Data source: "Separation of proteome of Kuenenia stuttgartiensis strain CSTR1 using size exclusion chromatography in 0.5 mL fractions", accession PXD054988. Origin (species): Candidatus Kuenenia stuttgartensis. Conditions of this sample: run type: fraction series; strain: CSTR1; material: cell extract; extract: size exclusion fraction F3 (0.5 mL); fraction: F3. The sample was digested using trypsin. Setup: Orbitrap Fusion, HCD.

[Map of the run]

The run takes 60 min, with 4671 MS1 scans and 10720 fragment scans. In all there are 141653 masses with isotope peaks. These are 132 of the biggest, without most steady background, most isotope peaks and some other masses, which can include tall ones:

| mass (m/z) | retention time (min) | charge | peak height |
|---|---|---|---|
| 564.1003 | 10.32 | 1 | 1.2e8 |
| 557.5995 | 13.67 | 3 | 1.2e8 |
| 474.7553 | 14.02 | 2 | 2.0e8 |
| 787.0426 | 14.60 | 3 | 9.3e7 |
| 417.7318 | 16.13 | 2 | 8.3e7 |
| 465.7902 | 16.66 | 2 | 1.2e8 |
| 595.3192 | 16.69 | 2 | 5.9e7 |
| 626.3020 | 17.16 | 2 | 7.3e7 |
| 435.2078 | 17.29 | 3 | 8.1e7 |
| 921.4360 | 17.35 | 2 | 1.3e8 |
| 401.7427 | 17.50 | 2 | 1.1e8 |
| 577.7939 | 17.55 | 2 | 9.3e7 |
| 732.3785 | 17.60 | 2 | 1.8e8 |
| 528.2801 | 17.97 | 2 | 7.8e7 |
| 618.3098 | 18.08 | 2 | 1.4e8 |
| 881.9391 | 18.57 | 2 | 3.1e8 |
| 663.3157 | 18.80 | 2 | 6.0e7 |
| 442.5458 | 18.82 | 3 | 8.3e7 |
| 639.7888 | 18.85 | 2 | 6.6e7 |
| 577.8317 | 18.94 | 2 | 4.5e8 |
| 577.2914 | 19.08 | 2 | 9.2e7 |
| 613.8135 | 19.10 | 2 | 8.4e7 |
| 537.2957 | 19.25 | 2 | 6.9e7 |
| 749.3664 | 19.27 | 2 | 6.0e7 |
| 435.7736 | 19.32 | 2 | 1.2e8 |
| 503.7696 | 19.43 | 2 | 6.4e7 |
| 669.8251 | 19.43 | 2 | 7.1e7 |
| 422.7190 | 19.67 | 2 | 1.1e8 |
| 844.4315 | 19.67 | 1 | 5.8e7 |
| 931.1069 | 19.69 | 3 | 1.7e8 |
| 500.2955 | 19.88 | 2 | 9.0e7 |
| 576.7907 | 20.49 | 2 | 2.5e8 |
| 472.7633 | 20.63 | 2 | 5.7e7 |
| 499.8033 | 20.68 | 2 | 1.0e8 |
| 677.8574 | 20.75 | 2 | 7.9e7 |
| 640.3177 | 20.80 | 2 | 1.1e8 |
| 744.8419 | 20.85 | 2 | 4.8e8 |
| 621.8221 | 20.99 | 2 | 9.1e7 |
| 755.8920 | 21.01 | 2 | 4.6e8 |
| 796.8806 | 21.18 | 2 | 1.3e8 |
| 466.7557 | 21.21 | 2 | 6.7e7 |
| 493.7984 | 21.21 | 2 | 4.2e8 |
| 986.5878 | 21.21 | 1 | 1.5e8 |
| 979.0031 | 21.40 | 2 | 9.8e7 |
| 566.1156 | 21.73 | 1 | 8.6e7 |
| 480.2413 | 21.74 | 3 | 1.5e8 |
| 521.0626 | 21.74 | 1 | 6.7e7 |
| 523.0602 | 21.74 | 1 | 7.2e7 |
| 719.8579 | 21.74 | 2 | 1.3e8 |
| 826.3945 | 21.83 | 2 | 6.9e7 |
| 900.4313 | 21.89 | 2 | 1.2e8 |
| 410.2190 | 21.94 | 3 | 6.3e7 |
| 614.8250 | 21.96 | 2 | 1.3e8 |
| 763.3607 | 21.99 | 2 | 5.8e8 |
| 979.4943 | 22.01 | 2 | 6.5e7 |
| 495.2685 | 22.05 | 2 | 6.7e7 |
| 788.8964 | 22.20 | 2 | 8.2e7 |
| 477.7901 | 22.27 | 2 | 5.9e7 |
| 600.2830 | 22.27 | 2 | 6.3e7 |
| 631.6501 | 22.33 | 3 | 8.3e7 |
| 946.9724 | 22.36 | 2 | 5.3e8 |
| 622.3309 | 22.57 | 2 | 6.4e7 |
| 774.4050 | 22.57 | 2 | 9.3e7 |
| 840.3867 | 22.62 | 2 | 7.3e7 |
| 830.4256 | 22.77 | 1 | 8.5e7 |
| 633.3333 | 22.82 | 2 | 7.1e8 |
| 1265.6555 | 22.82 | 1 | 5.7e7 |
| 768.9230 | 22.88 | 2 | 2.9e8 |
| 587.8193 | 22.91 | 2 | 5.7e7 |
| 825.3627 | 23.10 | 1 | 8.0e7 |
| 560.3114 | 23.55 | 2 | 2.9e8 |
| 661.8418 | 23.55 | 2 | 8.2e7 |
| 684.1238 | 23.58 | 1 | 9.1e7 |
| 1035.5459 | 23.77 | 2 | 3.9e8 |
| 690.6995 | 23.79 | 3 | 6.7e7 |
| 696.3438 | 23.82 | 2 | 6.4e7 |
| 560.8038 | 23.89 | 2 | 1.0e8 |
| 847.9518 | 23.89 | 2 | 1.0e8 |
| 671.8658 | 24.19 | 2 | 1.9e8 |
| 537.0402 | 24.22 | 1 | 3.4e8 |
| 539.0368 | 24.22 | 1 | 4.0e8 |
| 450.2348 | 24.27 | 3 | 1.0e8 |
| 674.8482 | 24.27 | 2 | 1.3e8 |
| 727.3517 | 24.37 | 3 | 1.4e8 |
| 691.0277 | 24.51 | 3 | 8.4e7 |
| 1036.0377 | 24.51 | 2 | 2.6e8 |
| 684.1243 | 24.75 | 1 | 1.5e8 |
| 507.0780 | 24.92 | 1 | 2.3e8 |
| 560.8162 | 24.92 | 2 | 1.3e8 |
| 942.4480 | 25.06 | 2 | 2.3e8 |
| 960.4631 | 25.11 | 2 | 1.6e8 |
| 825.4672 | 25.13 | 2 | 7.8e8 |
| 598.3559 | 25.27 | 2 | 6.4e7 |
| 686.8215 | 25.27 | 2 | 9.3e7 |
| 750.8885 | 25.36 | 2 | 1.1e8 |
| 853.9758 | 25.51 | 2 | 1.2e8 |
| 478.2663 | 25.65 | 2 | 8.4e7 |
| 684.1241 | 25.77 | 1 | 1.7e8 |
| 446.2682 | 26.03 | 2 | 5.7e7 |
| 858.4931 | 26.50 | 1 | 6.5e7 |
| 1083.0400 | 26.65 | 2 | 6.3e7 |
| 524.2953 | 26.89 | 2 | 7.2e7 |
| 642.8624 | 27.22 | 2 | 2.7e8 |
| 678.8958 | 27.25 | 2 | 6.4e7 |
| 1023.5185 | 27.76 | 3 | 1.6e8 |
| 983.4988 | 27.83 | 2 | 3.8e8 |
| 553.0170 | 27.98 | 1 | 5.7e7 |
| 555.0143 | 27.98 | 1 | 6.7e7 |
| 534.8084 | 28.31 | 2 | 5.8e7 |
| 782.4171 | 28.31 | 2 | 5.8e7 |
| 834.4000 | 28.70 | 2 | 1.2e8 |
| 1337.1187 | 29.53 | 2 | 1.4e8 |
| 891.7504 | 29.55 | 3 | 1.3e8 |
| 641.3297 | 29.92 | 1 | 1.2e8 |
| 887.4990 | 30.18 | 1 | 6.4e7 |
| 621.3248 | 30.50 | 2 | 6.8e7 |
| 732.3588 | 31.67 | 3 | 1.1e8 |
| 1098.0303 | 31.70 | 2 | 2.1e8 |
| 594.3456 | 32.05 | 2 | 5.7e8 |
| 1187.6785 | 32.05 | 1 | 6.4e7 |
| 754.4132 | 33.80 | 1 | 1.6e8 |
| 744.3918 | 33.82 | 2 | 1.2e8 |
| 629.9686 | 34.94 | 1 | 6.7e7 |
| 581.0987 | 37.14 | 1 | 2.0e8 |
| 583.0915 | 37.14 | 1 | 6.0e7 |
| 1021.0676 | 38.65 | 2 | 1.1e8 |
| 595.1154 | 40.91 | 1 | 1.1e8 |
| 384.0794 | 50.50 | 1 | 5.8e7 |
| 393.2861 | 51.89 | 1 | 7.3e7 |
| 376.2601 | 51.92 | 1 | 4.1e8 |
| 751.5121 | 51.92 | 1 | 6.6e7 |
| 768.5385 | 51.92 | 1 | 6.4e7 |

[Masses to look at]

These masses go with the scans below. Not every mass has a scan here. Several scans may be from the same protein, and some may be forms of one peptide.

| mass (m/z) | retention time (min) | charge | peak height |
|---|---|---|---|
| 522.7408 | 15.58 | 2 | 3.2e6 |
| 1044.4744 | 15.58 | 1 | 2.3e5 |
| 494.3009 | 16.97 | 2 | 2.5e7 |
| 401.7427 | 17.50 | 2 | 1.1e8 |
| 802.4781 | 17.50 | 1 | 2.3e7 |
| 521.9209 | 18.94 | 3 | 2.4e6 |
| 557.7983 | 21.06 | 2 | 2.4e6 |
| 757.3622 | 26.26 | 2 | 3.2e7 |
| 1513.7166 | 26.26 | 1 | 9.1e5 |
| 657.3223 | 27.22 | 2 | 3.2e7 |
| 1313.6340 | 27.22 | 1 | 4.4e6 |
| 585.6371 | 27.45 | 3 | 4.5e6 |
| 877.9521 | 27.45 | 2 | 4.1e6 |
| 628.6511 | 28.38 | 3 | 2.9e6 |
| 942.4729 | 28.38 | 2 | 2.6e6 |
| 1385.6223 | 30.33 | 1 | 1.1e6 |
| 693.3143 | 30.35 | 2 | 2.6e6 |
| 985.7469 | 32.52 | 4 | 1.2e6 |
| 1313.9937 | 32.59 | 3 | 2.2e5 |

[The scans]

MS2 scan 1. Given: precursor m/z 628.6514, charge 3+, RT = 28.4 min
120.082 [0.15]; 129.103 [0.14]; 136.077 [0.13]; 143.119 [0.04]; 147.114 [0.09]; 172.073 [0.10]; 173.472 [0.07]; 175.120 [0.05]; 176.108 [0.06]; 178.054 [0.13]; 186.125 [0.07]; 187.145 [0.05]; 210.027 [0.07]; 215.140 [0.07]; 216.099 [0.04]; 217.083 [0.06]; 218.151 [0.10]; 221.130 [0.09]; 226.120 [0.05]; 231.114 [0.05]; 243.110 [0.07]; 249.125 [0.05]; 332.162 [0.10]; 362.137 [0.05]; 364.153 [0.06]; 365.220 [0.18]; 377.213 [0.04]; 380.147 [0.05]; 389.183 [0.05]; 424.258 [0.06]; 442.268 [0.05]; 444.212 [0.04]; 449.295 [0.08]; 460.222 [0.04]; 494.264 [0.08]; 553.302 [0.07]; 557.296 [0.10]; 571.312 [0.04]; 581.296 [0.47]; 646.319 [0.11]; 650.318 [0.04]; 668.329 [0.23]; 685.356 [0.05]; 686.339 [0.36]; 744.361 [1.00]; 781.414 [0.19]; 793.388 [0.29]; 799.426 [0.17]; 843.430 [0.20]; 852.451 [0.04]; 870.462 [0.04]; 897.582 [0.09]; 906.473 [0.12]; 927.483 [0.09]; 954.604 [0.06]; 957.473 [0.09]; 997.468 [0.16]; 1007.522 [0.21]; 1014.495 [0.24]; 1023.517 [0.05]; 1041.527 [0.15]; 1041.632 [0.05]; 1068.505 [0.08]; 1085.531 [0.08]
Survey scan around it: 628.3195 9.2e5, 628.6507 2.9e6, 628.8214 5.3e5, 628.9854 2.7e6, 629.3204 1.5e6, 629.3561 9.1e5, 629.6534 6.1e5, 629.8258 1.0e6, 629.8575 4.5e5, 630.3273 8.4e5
Explained peaks: y1 147.11, y2 218.15, y3 365.22, y4 494.26, y5 581.30, y6 744.36, y7 843.43, y8 957.47, y9 1014.50, y10 1085.53, b4 442.27, b5 571.31, b6 686.34, b7 799.43, b8 870.46, b9 927.48, b10 1041.53, y1-18 129.10, y9-17 997.47, y10-17 1068.51, b4-18 424.26, b5-18 553.30, b6-18 668.33, b7-18 781.41, b8-18 852.45, b10-18 1023.52, a2 215.14, int(GN) 172.07, int(SE) 217.08, int(AGN) 243.11, int(YSE-18) 362.14, int(SEF) 364.15, int(YSE) 380.15, int(KAED) 444.21, imm(F) 120.08, imm(Y) 136.08
Possible identities:
* ELKAEDIAGNVYSEFAK - 99%

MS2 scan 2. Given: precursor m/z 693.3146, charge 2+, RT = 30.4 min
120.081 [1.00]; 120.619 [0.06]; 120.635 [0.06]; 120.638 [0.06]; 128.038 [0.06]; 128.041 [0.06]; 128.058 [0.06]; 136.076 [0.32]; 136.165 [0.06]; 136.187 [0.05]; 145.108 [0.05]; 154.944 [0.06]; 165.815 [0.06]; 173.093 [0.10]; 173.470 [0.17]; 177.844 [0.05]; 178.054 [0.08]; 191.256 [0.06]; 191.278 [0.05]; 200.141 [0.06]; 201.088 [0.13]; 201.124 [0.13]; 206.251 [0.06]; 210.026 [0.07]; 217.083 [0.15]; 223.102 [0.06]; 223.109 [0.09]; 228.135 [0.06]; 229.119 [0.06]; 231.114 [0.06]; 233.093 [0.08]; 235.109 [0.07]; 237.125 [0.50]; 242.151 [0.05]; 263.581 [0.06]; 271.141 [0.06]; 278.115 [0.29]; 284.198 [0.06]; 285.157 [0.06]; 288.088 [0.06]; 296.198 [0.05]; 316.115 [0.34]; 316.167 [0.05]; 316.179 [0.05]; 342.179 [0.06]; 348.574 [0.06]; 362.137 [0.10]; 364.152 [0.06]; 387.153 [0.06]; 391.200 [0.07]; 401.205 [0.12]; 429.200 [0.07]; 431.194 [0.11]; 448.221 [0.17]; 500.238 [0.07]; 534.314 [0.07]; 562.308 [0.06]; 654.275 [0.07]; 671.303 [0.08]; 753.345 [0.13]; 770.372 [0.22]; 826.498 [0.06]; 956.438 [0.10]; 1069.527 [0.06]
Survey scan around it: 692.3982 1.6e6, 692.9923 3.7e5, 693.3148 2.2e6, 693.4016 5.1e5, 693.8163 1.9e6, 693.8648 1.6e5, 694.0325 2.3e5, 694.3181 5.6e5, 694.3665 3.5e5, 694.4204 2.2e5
Explained peaks: y2 237.13, b2 201.09, b3 316.12, b4 429.20, b5 500.24, b7 671.30, b8 770.37, b7-17 654.28, b8-17 753.35, a2 173.09, a4 401.21, int(DI-28) 201.12, int(SE) 217.08, int(DI) 229.12, int(IAG) 242.15, int(GNV) 271.14, int(AGNV) 342.18, int(SEF) 364.15, imm(F) 120.08, imm(Y) 136.08
Possible identities:
* AEDIAGNVYSEFA - 99%

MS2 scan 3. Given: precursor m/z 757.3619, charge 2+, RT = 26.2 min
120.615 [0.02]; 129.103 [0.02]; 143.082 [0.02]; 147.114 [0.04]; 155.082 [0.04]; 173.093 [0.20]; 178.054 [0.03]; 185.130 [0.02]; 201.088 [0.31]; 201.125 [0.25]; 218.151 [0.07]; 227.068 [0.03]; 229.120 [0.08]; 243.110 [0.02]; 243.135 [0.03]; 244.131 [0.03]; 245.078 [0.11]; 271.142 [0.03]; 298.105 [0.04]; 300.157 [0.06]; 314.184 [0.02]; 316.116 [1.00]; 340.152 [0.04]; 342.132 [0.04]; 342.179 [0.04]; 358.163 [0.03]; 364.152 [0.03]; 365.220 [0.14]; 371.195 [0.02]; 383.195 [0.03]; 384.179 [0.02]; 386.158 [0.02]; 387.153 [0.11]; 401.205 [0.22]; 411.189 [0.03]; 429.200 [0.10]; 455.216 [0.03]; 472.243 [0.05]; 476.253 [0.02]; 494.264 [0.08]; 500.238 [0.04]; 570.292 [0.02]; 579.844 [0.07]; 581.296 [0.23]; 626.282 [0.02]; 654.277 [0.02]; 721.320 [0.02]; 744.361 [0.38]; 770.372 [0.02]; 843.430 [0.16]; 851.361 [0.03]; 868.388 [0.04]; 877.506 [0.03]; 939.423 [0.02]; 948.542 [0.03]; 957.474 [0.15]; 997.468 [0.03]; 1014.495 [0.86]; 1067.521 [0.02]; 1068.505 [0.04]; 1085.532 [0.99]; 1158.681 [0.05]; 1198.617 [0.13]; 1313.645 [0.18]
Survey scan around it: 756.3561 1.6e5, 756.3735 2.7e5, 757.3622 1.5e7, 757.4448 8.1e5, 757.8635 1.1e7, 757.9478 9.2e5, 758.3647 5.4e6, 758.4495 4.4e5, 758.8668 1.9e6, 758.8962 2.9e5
Relative to scan 2, the neutral mass is about 128.09 Da heavier. Shared peaks include that scan's b2, b3, b4, b5 and b8. Shifted by that mass: scan 2's y2 to 365.22 (y3 here).
Explained peaks: y1 147.11, y2 218.15, y3 365.22, y4 494.26, y5 581.30, y6 744.36, y7 843.43, y8 957.47, y9 1014.50, y10 1085.53, y11 1198.62, y12 1313.65, b2 201.09, b3 316.12, b4 429.20, b5 500.24, b8 770.37, y1-18 129.10, y2-17 201.13, y4-18 476.25, y9-17 997.47, y10-18 1067.52, y10-17 1068.51, b3-18 298.11, b4-18 411.19, b7-17 654.28, a2 173.09, a4 401.21, a5 472.24, int(IA) 185.13, int(ED-18) 227.07, int(DI) 229.12, int(AGN) 243.11, int(ED) 245.08, int(GNV) 271.14, int(DIA) 300.16, int(EDI-18) 340.15, int(AGNV) 342.18, int(EDI) 358.16, int(SEF) 364.15
Possible identities:
* AEDIAGNVYSEFAK - 99%

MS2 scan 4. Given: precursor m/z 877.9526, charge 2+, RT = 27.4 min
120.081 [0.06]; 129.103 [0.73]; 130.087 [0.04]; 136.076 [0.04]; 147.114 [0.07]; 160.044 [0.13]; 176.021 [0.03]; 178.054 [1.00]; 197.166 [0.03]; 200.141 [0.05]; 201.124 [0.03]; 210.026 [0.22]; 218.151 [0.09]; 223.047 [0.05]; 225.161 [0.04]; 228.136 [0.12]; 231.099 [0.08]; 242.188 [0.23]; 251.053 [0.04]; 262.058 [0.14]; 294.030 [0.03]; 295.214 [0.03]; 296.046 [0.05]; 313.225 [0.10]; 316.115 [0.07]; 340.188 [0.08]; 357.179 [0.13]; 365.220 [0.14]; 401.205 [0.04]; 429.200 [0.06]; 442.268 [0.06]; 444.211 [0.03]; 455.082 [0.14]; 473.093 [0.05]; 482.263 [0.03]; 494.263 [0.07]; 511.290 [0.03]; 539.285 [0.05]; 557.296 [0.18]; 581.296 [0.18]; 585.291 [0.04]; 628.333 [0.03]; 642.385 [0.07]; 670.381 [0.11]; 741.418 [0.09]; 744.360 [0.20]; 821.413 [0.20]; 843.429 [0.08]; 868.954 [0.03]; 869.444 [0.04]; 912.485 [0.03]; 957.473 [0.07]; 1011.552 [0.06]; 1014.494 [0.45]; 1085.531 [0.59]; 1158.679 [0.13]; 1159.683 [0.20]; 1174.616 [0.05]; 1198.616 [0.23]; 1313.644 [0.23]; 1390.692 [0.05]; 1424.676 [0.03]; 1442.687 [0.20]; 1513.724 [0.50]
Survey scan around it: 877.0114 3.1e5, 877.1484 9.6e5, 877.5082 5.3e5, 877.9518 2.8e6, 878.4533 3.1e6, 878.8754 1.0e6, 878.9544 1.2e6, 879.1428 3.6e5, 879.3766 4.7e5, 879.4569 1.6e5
Against scan 1, this peptide measures about 129.04 Da lighter. The peaks in common include that scan's y3, y4, y5, y6, y7, y8, y9 and y10. Moved by the same mass: that scan's b4 to 313.23 (b3 here), b5 to 442.27 (b4 here), b6 to 557.30 (b5 here), b7 to 670.38 (b6 here), b8 to 741.42 (b7 here).
Explained peaks: y1 147.11, y2 218.15, y3 365.22, y4 494.26, y5 581.30, y6 744.36, y7 843.43, y8 957.47, y9 1014.49, y10 1085.53, y11 1198.62, y12 1313.64, y13 1442.69, y14 1513.72, y15^2 821.41, b2 242.19, b3 313.23, b4 442.27, b5 557.30, b6 670.38, b7 741.42, b9 912.49, b10 1011.55, b11 1174.62, b13 1390.69, y1-18 129.10, y1-17 130.09, y2-18 200.14, y2-17 201.12, y13-18 1424.68, b2-17 225.16, b3-18 295.21, b5-18 539.29, a6 642.39, prec-18^2 868.95, prec-17^2 869.44, int(AED) 316.12, int(DIAG) 357.18, int(AEDI) 429.20, int(KAED) 444.21, imm(F) 120.08, imm(Y) 136.08
Possible identities:
* LKAEDIAGNVYSEFAK - 99%

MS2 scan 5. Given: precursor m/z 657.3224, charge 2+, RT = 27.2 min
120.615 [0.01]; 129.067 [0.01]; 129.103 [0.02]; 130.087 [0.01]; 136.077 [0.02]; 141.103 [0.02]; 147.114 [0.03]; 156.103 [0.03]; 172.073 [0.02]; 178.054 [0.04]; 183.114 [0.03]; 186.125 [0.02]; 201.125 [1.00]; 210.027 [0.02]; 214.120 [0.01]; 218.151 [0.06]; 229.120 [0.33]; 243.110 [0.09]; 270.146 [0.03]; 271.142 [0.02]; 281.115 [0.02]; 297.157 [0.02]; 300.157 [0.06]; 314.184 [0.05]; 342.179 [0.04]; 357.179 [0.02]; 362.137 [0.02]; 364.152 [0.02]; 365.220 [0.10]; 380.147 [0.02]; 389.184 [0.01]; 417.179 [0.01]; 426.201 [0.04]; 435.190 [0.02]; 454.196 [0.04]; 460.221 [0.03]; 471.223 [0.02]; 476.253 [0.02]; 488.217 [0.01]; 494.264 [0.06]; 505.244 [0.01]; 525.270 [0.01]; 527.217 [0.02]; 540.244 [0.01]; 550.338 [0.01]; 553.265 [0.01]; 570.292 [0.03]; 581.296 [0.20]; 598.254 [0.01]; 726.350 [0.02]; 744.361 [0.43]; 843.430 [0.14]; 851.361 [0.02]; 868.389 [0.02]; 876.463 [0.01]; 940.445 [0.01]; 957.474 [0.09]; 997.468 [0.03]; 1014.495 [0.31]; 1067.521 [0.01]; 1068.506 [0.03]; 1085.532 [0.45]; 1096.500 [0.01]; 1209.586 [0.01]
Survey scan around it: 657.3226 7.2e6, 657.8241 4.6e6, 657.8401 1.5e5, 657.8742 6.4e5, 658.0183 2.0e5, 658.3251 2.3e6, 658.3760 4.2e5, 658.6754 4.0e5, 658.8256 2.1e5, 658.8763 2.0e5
Against scan 3, this peptide measures about 200.08 Da lighter. The peaks in common include scan 3's y3, y4, y5, y6, y7, y8, y9 and y10. Moved by the same mass: scan 3's b4 to 229.12 (b2 here), b5 to 300.16 (b3 here), b8 to 570.29 (b6 here).
Explained peaks: y1 147.11, y2 218.15, y3 365.22, y4 494.26, y5 581.30, y6 744.36, y7 843.43, y8 957.47, y9 1014.50, y10 1085.53, b2 229.12, b3 300.16, b4 357.18, b5 471.22, b6 570.29, b10 1096.50, y1-18 129.10, y1-17 130.09, y4-18 476.25, y6-18 726.35, y8-17 940.45, y9-17 997.47, y10-18 1067.52, y10-17 1068.51, b5-17 454.20, b6-17 553.27, a2 201.13, int(AG) 129.07, int(GN) 172.07, int(NV-28) 186.13, int(NV) 214.12, int(AGN) 243.11, int(GNV) 271.14, int(AGNV) 342.18, int(YSE-18) 362.14, int(SEF) 364.15, int(YSE) 380.15, int(SEFA) 435.19, int(YSEF) 527.22, imm(Y) 136.08
Possible identities:
* DIAGNVYSEFAK - 99%

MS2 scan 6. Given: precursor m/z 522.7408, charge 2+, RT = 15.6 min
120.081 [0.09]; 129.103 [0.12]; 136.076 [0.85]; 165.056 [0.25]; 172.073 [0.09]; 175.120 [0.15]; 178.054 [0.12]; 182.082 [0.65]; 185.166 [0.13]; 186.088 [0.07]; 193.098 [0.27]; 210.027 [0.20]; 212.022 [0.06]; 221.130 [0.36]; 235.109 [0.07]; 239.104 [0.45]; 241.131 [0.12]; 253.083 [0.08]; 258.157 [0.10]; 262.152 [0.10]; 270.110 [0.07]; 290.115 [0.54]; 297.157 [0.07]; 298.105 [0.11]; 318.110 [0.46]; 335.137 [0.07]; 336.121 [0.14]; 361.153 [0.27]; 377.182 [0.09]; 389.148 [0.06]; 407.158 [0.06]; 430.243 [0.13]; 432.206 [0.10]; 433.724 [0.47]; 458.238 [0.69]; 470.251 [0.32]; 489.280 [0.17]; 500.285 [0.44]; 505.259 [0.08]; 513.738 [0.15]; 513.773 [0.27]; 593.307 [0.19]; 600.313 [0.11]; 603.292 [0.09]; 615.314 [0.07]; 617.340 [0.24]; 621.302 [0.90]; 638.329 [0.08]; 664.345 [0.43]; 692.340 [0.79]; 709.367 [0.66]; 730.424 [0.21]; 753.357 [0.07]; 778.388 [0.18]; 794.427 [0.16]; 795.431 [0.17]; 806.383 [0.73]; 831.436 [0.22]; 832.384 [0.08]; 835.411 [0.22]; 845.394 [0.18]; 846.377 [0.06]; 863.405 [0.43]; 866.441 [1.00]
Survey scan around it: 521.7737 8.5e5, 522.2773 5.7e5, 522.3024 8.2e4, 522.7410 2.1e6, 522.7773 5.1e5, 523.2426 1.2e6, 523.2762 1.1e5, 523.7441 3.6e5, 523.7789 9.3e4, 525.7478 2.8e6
Explained peaks: y1 182.08, y2 239.10, b2 258.16, b4 458.24, b5 621.30, b6 692.34, b7 806.38, b8 863.41, b8^2 432.21, y3-18 335.14, y3-17 336.12, y4-17 407.16, b2-17 241.13, b5-18 603.29, b8-18 845.39, b8-17 846.38, a4 430.24, a5 593.31, a6 664.35, a7 778.39, a8 835.41, prec-18^2 513.74, imm(Y) 136.08
Possible identities:
* TRAEYANGY - 99%

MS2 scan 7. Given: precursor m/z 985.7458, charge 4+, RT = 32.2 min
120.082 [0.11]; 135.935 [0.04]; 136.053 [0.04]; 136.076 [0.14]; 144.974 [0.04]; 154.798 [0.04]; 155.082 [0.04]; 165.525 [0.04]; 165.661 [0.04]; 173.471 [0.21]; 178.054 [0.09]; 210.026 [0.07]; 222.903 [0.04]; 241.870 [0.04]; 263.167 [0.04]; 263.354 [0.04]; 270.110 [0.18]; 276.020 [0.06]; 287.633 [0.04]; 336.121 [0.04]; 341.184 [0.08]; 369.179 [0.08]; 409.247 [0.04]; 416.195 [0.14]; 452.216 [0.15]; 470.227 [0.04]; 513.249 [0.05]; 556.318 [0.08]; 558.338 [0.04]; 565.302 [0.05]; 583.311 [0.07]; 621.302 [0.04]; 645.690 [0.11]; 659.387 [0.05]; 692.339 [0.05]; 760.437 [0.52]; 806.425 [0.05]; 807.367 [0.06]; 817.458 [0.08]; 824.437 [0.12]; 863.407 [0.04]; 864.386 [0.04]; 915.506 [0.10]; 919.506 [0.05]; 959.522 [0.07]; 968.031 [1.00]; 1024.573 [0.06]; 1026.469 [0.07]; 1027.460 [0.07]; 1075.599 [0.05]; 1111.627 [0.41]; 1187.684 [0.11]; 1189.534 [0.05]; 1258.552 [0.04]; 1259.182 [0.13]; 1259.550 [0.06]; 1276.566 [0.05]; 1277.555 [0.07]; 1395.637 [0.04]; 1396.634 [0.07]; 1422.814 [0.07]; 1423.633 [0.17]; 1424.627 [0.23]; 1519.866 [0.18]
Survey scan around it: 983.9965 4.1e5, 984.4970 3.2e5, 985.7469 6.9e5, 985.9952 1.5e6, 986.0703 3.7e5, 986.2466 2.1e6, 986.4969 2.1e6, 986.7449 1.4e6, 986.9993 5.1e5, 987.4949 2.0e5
Against scan 6, this peptide measures about 2895.49 Da heavier. The peaks in common include that scan's b5, b6 and b8.
Explained peaks: y5 558.34, y6 659.39, y10 915.51, y12 1111.63, y12^2 556.32, y15 1422.81, y16 1519.87, y16^2 760.44, y17^2 817.46, y19^2 919.51, y20^2 968.03, y20^3 645.69, y21^2 1024.57, y26^2 1259.18, b5 621.30, b6 692.34, b8 863.41, b9 1026.47, b10 1189.53, b11 1276.57, b12 1423.63, y20-17^2 959.52, b11-18 1258.55, b11-17 1259.55, a12 1395.64, int(PG) 155.08, int(PGD) 270.11, int(PGDV) 369.18, int(PPTI) 409.25, int(PGFN) 416.20, int(PGDVT) 470.23, int(PGFNP) 513.25, int(PGDVTL) 583.31, imm(F) 120.08, imm(Y) 136.08, a12 iso1 1396.63, b12 iso1 1424.63
Possible identities:
* TRAEYANGYYSFPGDVTLPGFNPPTIPVGGAATGTRPK - 90%

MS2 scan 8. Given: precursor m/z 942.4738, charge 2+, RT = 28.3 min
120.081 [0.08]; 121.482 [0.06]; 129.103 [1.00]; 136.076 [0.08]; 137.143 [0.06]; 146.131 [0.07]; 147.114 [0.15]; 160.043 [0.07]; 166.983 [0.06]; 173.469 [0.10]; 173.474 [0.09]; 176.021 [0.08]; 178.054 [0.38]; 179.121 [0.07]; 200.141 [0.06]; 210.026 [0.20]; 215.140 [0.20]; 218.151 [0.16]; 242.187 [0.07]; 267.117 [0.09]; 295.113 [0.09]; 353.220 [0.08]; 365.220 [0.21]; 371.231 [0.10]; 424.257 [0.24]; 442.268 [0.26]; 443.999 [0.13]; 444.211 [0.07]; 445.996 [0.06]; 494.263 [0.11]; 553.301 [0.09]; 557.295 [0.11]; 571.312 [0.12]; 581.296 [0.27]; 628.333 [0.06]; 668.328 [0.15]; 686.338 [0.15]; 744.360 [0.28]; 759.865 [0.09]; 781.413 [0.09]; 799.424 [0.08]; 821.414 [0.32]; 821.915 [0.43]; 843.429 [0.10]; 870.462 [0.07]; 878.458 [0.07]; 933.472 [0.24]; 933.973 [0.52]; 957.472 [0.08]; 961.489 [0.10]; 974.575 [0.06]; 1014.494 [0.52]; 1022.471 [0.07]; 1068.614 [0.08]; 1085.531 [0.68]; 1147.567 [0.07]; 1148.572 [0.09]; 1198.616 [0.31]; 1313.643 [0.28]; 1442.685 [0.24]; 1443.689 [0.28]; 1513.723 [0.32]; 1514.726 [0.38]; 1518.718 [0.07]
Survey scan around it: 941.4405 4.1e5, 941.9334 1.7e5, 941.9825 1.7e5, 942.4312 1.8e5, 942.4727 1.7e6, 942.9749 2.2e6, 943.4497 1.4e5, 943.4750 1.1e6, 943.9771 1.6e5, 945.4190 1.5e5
Same neutral mass as scan 1, at another charge and at about the same time. Recurring here: that scan's y3, y4, y5, y6, y7, y8, y9 and y10.
Explained peaks: y1 147.11, y2 218.15, y3 365.22, y4 494.26, y5 581.30, y6 744.36, y7 843.43, y8 957.47, y9 1014.49, y10 1085.53, y11 1198.62, y12 1313.64, y13 1442.69, y14 1513.72, y15^2 821.41, b3 371.23, b4 442.27, b5 571.31, b6 686.34, b7 799.42, b8 870.46, y1-18 129.10, y2-18 200.14, b3-18 353.22, b4-18 424.26, b5-18 553.30, b6-18 668.33, b7-18 781.41, a2 215.14, prec-18^2 933.47, int(LK) 242.19, int(KAED) 444.21, imm(F) 120.08, imm(Y) 136.08, y15^2 iso1 821.92, prec-18^2 iso1 933.97, y13 iso1 1443.69, y14 iso1 1514.73
Possible identities:
* ELKAEDIAGNVYSEFAK - 99%

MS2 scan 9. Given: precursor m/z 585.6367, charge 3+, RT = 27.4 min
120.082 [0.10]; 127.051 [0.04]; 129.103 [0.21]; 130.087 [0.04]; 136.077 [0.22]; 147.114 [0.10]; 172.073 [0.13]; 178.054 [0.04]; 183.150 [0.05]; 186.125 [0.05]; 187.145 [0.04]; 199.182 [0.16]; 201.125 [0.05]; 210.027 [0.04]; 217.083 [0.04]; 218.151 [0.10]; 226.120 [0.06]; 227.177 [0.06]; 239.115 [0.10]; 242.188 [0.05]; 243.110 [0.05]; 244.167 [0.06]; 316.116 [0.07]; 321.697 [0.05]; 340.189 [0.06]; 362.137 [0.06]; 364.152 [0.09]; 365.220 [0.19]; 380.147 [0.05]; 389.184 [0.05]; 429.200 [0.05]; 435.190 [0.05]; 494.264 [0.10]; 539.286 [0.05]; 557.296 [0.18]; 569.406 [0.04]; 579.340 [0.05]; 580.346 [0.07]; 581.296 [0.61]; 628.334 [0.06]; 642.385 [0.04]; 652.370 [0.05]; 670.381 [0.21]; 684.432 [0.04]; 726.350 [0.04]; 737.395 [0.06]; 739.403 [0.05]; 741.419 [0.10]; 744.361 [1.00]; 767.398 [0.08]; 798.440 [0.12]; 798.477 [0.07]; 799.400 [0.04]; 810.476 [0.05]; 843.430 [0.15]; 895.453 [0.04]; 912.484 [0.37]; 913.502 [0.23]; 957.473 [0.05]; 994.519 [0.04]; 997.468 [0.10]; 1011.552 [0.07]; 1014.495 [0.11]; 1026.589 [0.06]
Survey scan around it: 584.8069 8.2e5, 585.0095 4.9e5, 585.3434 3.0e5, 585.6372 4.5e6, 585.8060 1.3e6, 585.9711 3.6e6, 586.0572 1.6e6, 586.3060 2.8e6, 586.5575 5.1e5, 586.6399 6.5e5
The same neutral mass as scan 4, in a different charge state and at about the same time. Recurring here: that scan's y2, y3, y4, y5, y6, y7, y8 and y9.
Explained peaks: y1 147.11, y2 218.15, y3 365.22, y4 494.26, y5 581.30, y6 744.36, y7 843.43, y8 957.47, y9 1014.50, b2 242.19, b5 557.30, b6 670.38, b7 741.42, b8 798.44, b9 912.48, b10 1011.55, y1-18 129.10, y1-17 130.09, y2-17 201.13, y6-18 726.35, y9-17 997.47, b5-18 539.29, b6-18 652.37, b9-17 895.45, b10-17 994.52, a6 642.39, int(GN) 172.07, int(SE) 217.08, int(AGN) 243.11, int(AED) 316.12, int(YSE-18) 362.14, int(SEF) 364.15, int(YSE) 380.15, int(AEDI) 429.20, int(SEFA) 435.19, imm(F) 120.08, imm(Y) 136.08
Possible identities:
* LKAEDIAGNVYSEFAK - 99%

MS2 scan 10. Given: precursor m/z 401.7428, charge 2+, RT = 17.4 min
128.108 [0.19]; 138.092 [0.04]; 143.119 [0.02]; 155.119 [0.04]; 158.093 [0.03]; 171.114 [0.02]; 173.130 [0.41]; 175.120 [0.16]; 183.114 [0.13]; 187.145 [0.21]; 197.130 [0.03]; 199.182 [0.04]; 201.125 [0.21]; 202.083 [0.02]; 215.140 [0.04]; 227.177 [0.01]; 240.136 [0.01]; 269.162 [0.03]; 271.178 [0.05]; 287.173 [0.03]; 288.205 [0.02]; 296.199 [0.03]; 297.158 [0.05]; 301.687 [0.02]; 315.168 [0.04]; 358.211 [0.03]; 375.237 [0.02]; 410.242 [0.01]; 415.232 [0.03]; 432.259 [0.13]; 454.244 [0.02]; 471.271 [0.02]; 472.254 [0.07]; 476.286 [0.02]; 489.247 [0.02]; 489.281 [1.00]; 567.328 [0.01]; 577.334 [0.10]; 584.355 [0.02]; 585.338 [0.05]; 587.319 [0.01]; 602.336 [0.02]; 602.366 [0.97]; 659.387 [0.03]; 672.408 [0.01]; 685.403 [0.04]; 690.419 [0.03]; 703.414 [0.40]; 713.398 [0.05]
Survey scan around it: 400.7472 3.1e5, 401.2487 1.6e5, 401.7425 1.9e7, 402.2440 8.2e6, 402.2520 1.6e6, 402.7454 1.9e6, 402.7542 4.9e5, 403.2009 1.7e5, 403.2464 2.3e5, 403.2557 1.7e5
Explained peaks: y1 175.12, y2 288.21, y3 375.24, y4 432.26, y5 489.28, y6 602.37, y6^2 301.69, y7 703.41, b2 201.13, y1-17 158.09, y2-17 271.18, y3-17 358.21, y4-17 415.23, y5-18 471.27, y5-17 472.25, y6-18 584.36, y6-17 585.34, y7-18 685.40, b2-18 183.11, b3-18 296.20, b5-18 410.24, a2 173.13, int(LG-28) 143.12, int(LG) 171.11, int(TL-28) 187.15, int(TL-18) 197.13, int(GGS) 202.08, int(TL) 215.14, int(LGGS) 315.17
Possible identities:
* VTLGGSIR - 99%

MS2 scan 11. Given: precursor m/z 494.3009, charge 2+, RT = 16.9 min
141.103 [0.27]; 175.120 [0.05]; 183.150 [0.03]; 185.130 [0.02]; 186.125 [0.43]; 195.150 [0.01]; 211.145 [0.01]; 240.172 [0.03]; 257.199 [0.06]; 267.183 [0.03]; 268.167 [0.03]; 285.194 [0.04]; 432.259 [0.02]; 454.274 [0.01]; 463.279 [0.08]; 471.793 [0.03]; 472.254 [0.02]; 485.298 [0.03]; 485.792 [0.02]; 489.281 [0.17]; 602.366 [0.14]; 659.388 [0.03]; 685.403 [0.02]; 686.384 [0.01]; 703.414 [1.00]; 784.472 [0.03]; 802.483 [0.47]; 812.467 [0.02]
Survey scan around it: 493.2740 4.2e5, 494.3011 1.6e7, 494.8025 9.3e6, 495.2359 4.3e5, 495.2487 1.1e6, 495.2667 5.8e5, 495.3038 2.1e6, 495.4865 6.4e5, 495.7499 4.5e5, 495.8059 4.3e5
Against scan 10, this peptide measures about 185.12 Da heavier. Shared peaks include scan 10's y1, y4, y5, y6 and y7.
Explained peaks: y1 175.12, y4 432.26, y5 489.28, y6 602.37, y7 703.41, y8 802.48, b1 186.13, b2 285.19, y5-17 472.25, y7-18 685.40, y7-17 686.38, y8-18 784.47, b2-18 267.18, b2-17 268.17, a2 257.20, prec-18^2 485.30, prec-17^2 485.79
Possible identities:
* [+57.0215]-KVTLGGSIR - 75%
* K[+57.0215]VTLGGSIR - 15%
Positional isomers that this scan does not fully resolve.

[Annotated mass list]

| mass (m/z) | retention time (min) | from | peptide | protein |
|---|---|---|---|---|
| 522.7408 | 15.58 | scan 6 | TRAEYANGY | Cation-specific pore-forming outer membrane protein (OMP) (A0A6G7GL03) |
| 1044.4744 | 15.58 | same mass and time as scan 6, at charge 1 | TRAEYANGY | Cation-specific pore-forming outer membrane protein (OMP) (A0A6G7GL03) |
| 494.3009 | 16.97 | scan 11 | [+57.0215]-KVTLGGSIR (site uncertain) | Cation-specific pore-forming outer membrane protein (OMP) (A0A6G7GL03) |
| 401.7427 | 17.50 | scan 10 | VTLGGSIR | Cation-specific pore-forming outer membrane protein (OMP) (A0A6G7GL03) |
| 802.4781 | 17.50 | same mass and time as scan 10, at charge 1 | VTLGGSIR | Cation-specific pore-forming outer membrane protein (OMP) (A0A6G7GL03) |
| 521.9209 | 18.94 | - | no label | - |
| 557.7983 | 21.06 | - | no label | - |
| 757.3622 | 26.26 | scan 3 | AEDIAGNVYSEFAK | Cation-specific pore-forming outer membrane protein (OMP) (A0A6G7GL03) |
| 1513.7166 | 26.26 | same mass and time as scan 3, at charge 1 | AEDIAGNVYSEFAK | Cation-specific pore-forming outer membrane protein (OMP) (A0A6G7GL03) |
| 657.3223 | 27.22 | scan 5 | DIAGNVYSEFAK | Cation-specific pore-forming outer membrane protein (OMP) (A0A6G7GL03) |
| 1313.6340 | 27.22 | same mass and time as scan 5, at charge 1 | DIAGNVYSEFAK | Cation-specific pore-forming outer membrane protein (OMP) (A0A6G7GL03) |
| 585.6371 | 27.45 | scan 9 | LKAEDIAGNVYSEFAK | Cation-specific pore-forming outer membrane protein (OMP) (A0A6G7GL03) |
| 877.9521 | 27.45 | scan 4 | LKAEDIAGNVYSEFAK | Cation-specific pore-forming outer membrane protein (OMP) (A0A6G7GL03) |
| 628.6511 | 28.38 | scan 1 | ELKAEDIAGNVYSEFAK | Cation-specific pore-forming outer membrane protein (OMP) (A0A6G7GL03) |
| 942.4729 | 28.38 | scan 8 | ELKAEDIAGNVYSEFAK | Cation-specific pore-forming outer membrane protein (OMP) (A0A6G7GL03) |
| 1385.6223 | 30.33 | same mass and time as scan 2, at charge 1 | AEDIAGNVYSEFA | Cation-specific pore-forming outer membrane protein (OMP) (A0A6G7GL03) |
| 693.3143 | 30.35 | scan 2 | AEDIAGNVYSEFA | Cation-specific pore-forming outer membrane protein (OMP) (A0A6G7GL03) |
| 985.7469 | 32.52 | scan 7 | TRAEYANGYYSFPGDVTLPGFNPPTIPVGGAATGTRPK | Cation-specific pore-forming outer membrane protein (OMP) (A0A6G7GL03) |
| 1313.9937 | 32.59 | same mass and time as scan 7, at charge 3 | TRAEYANGYYSFPGDVTLPGFNPPTIPVGGAATGTRPK | Cation-specific pore-forming outer membrane protein (OMP) (A0A6G7GL03) |

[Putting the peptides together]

- Scans 1, 2, 3, 4, 5, 6, 7, 8, 9, 10 and 11: 9 peptides of Cation-specific pore-forming outer membrane protein (OMP) (KsCSTR_06200, A0A6G7GL03, Kuenenia stuttgartiensis). These scans cover residues 99-162 of its 556 residues.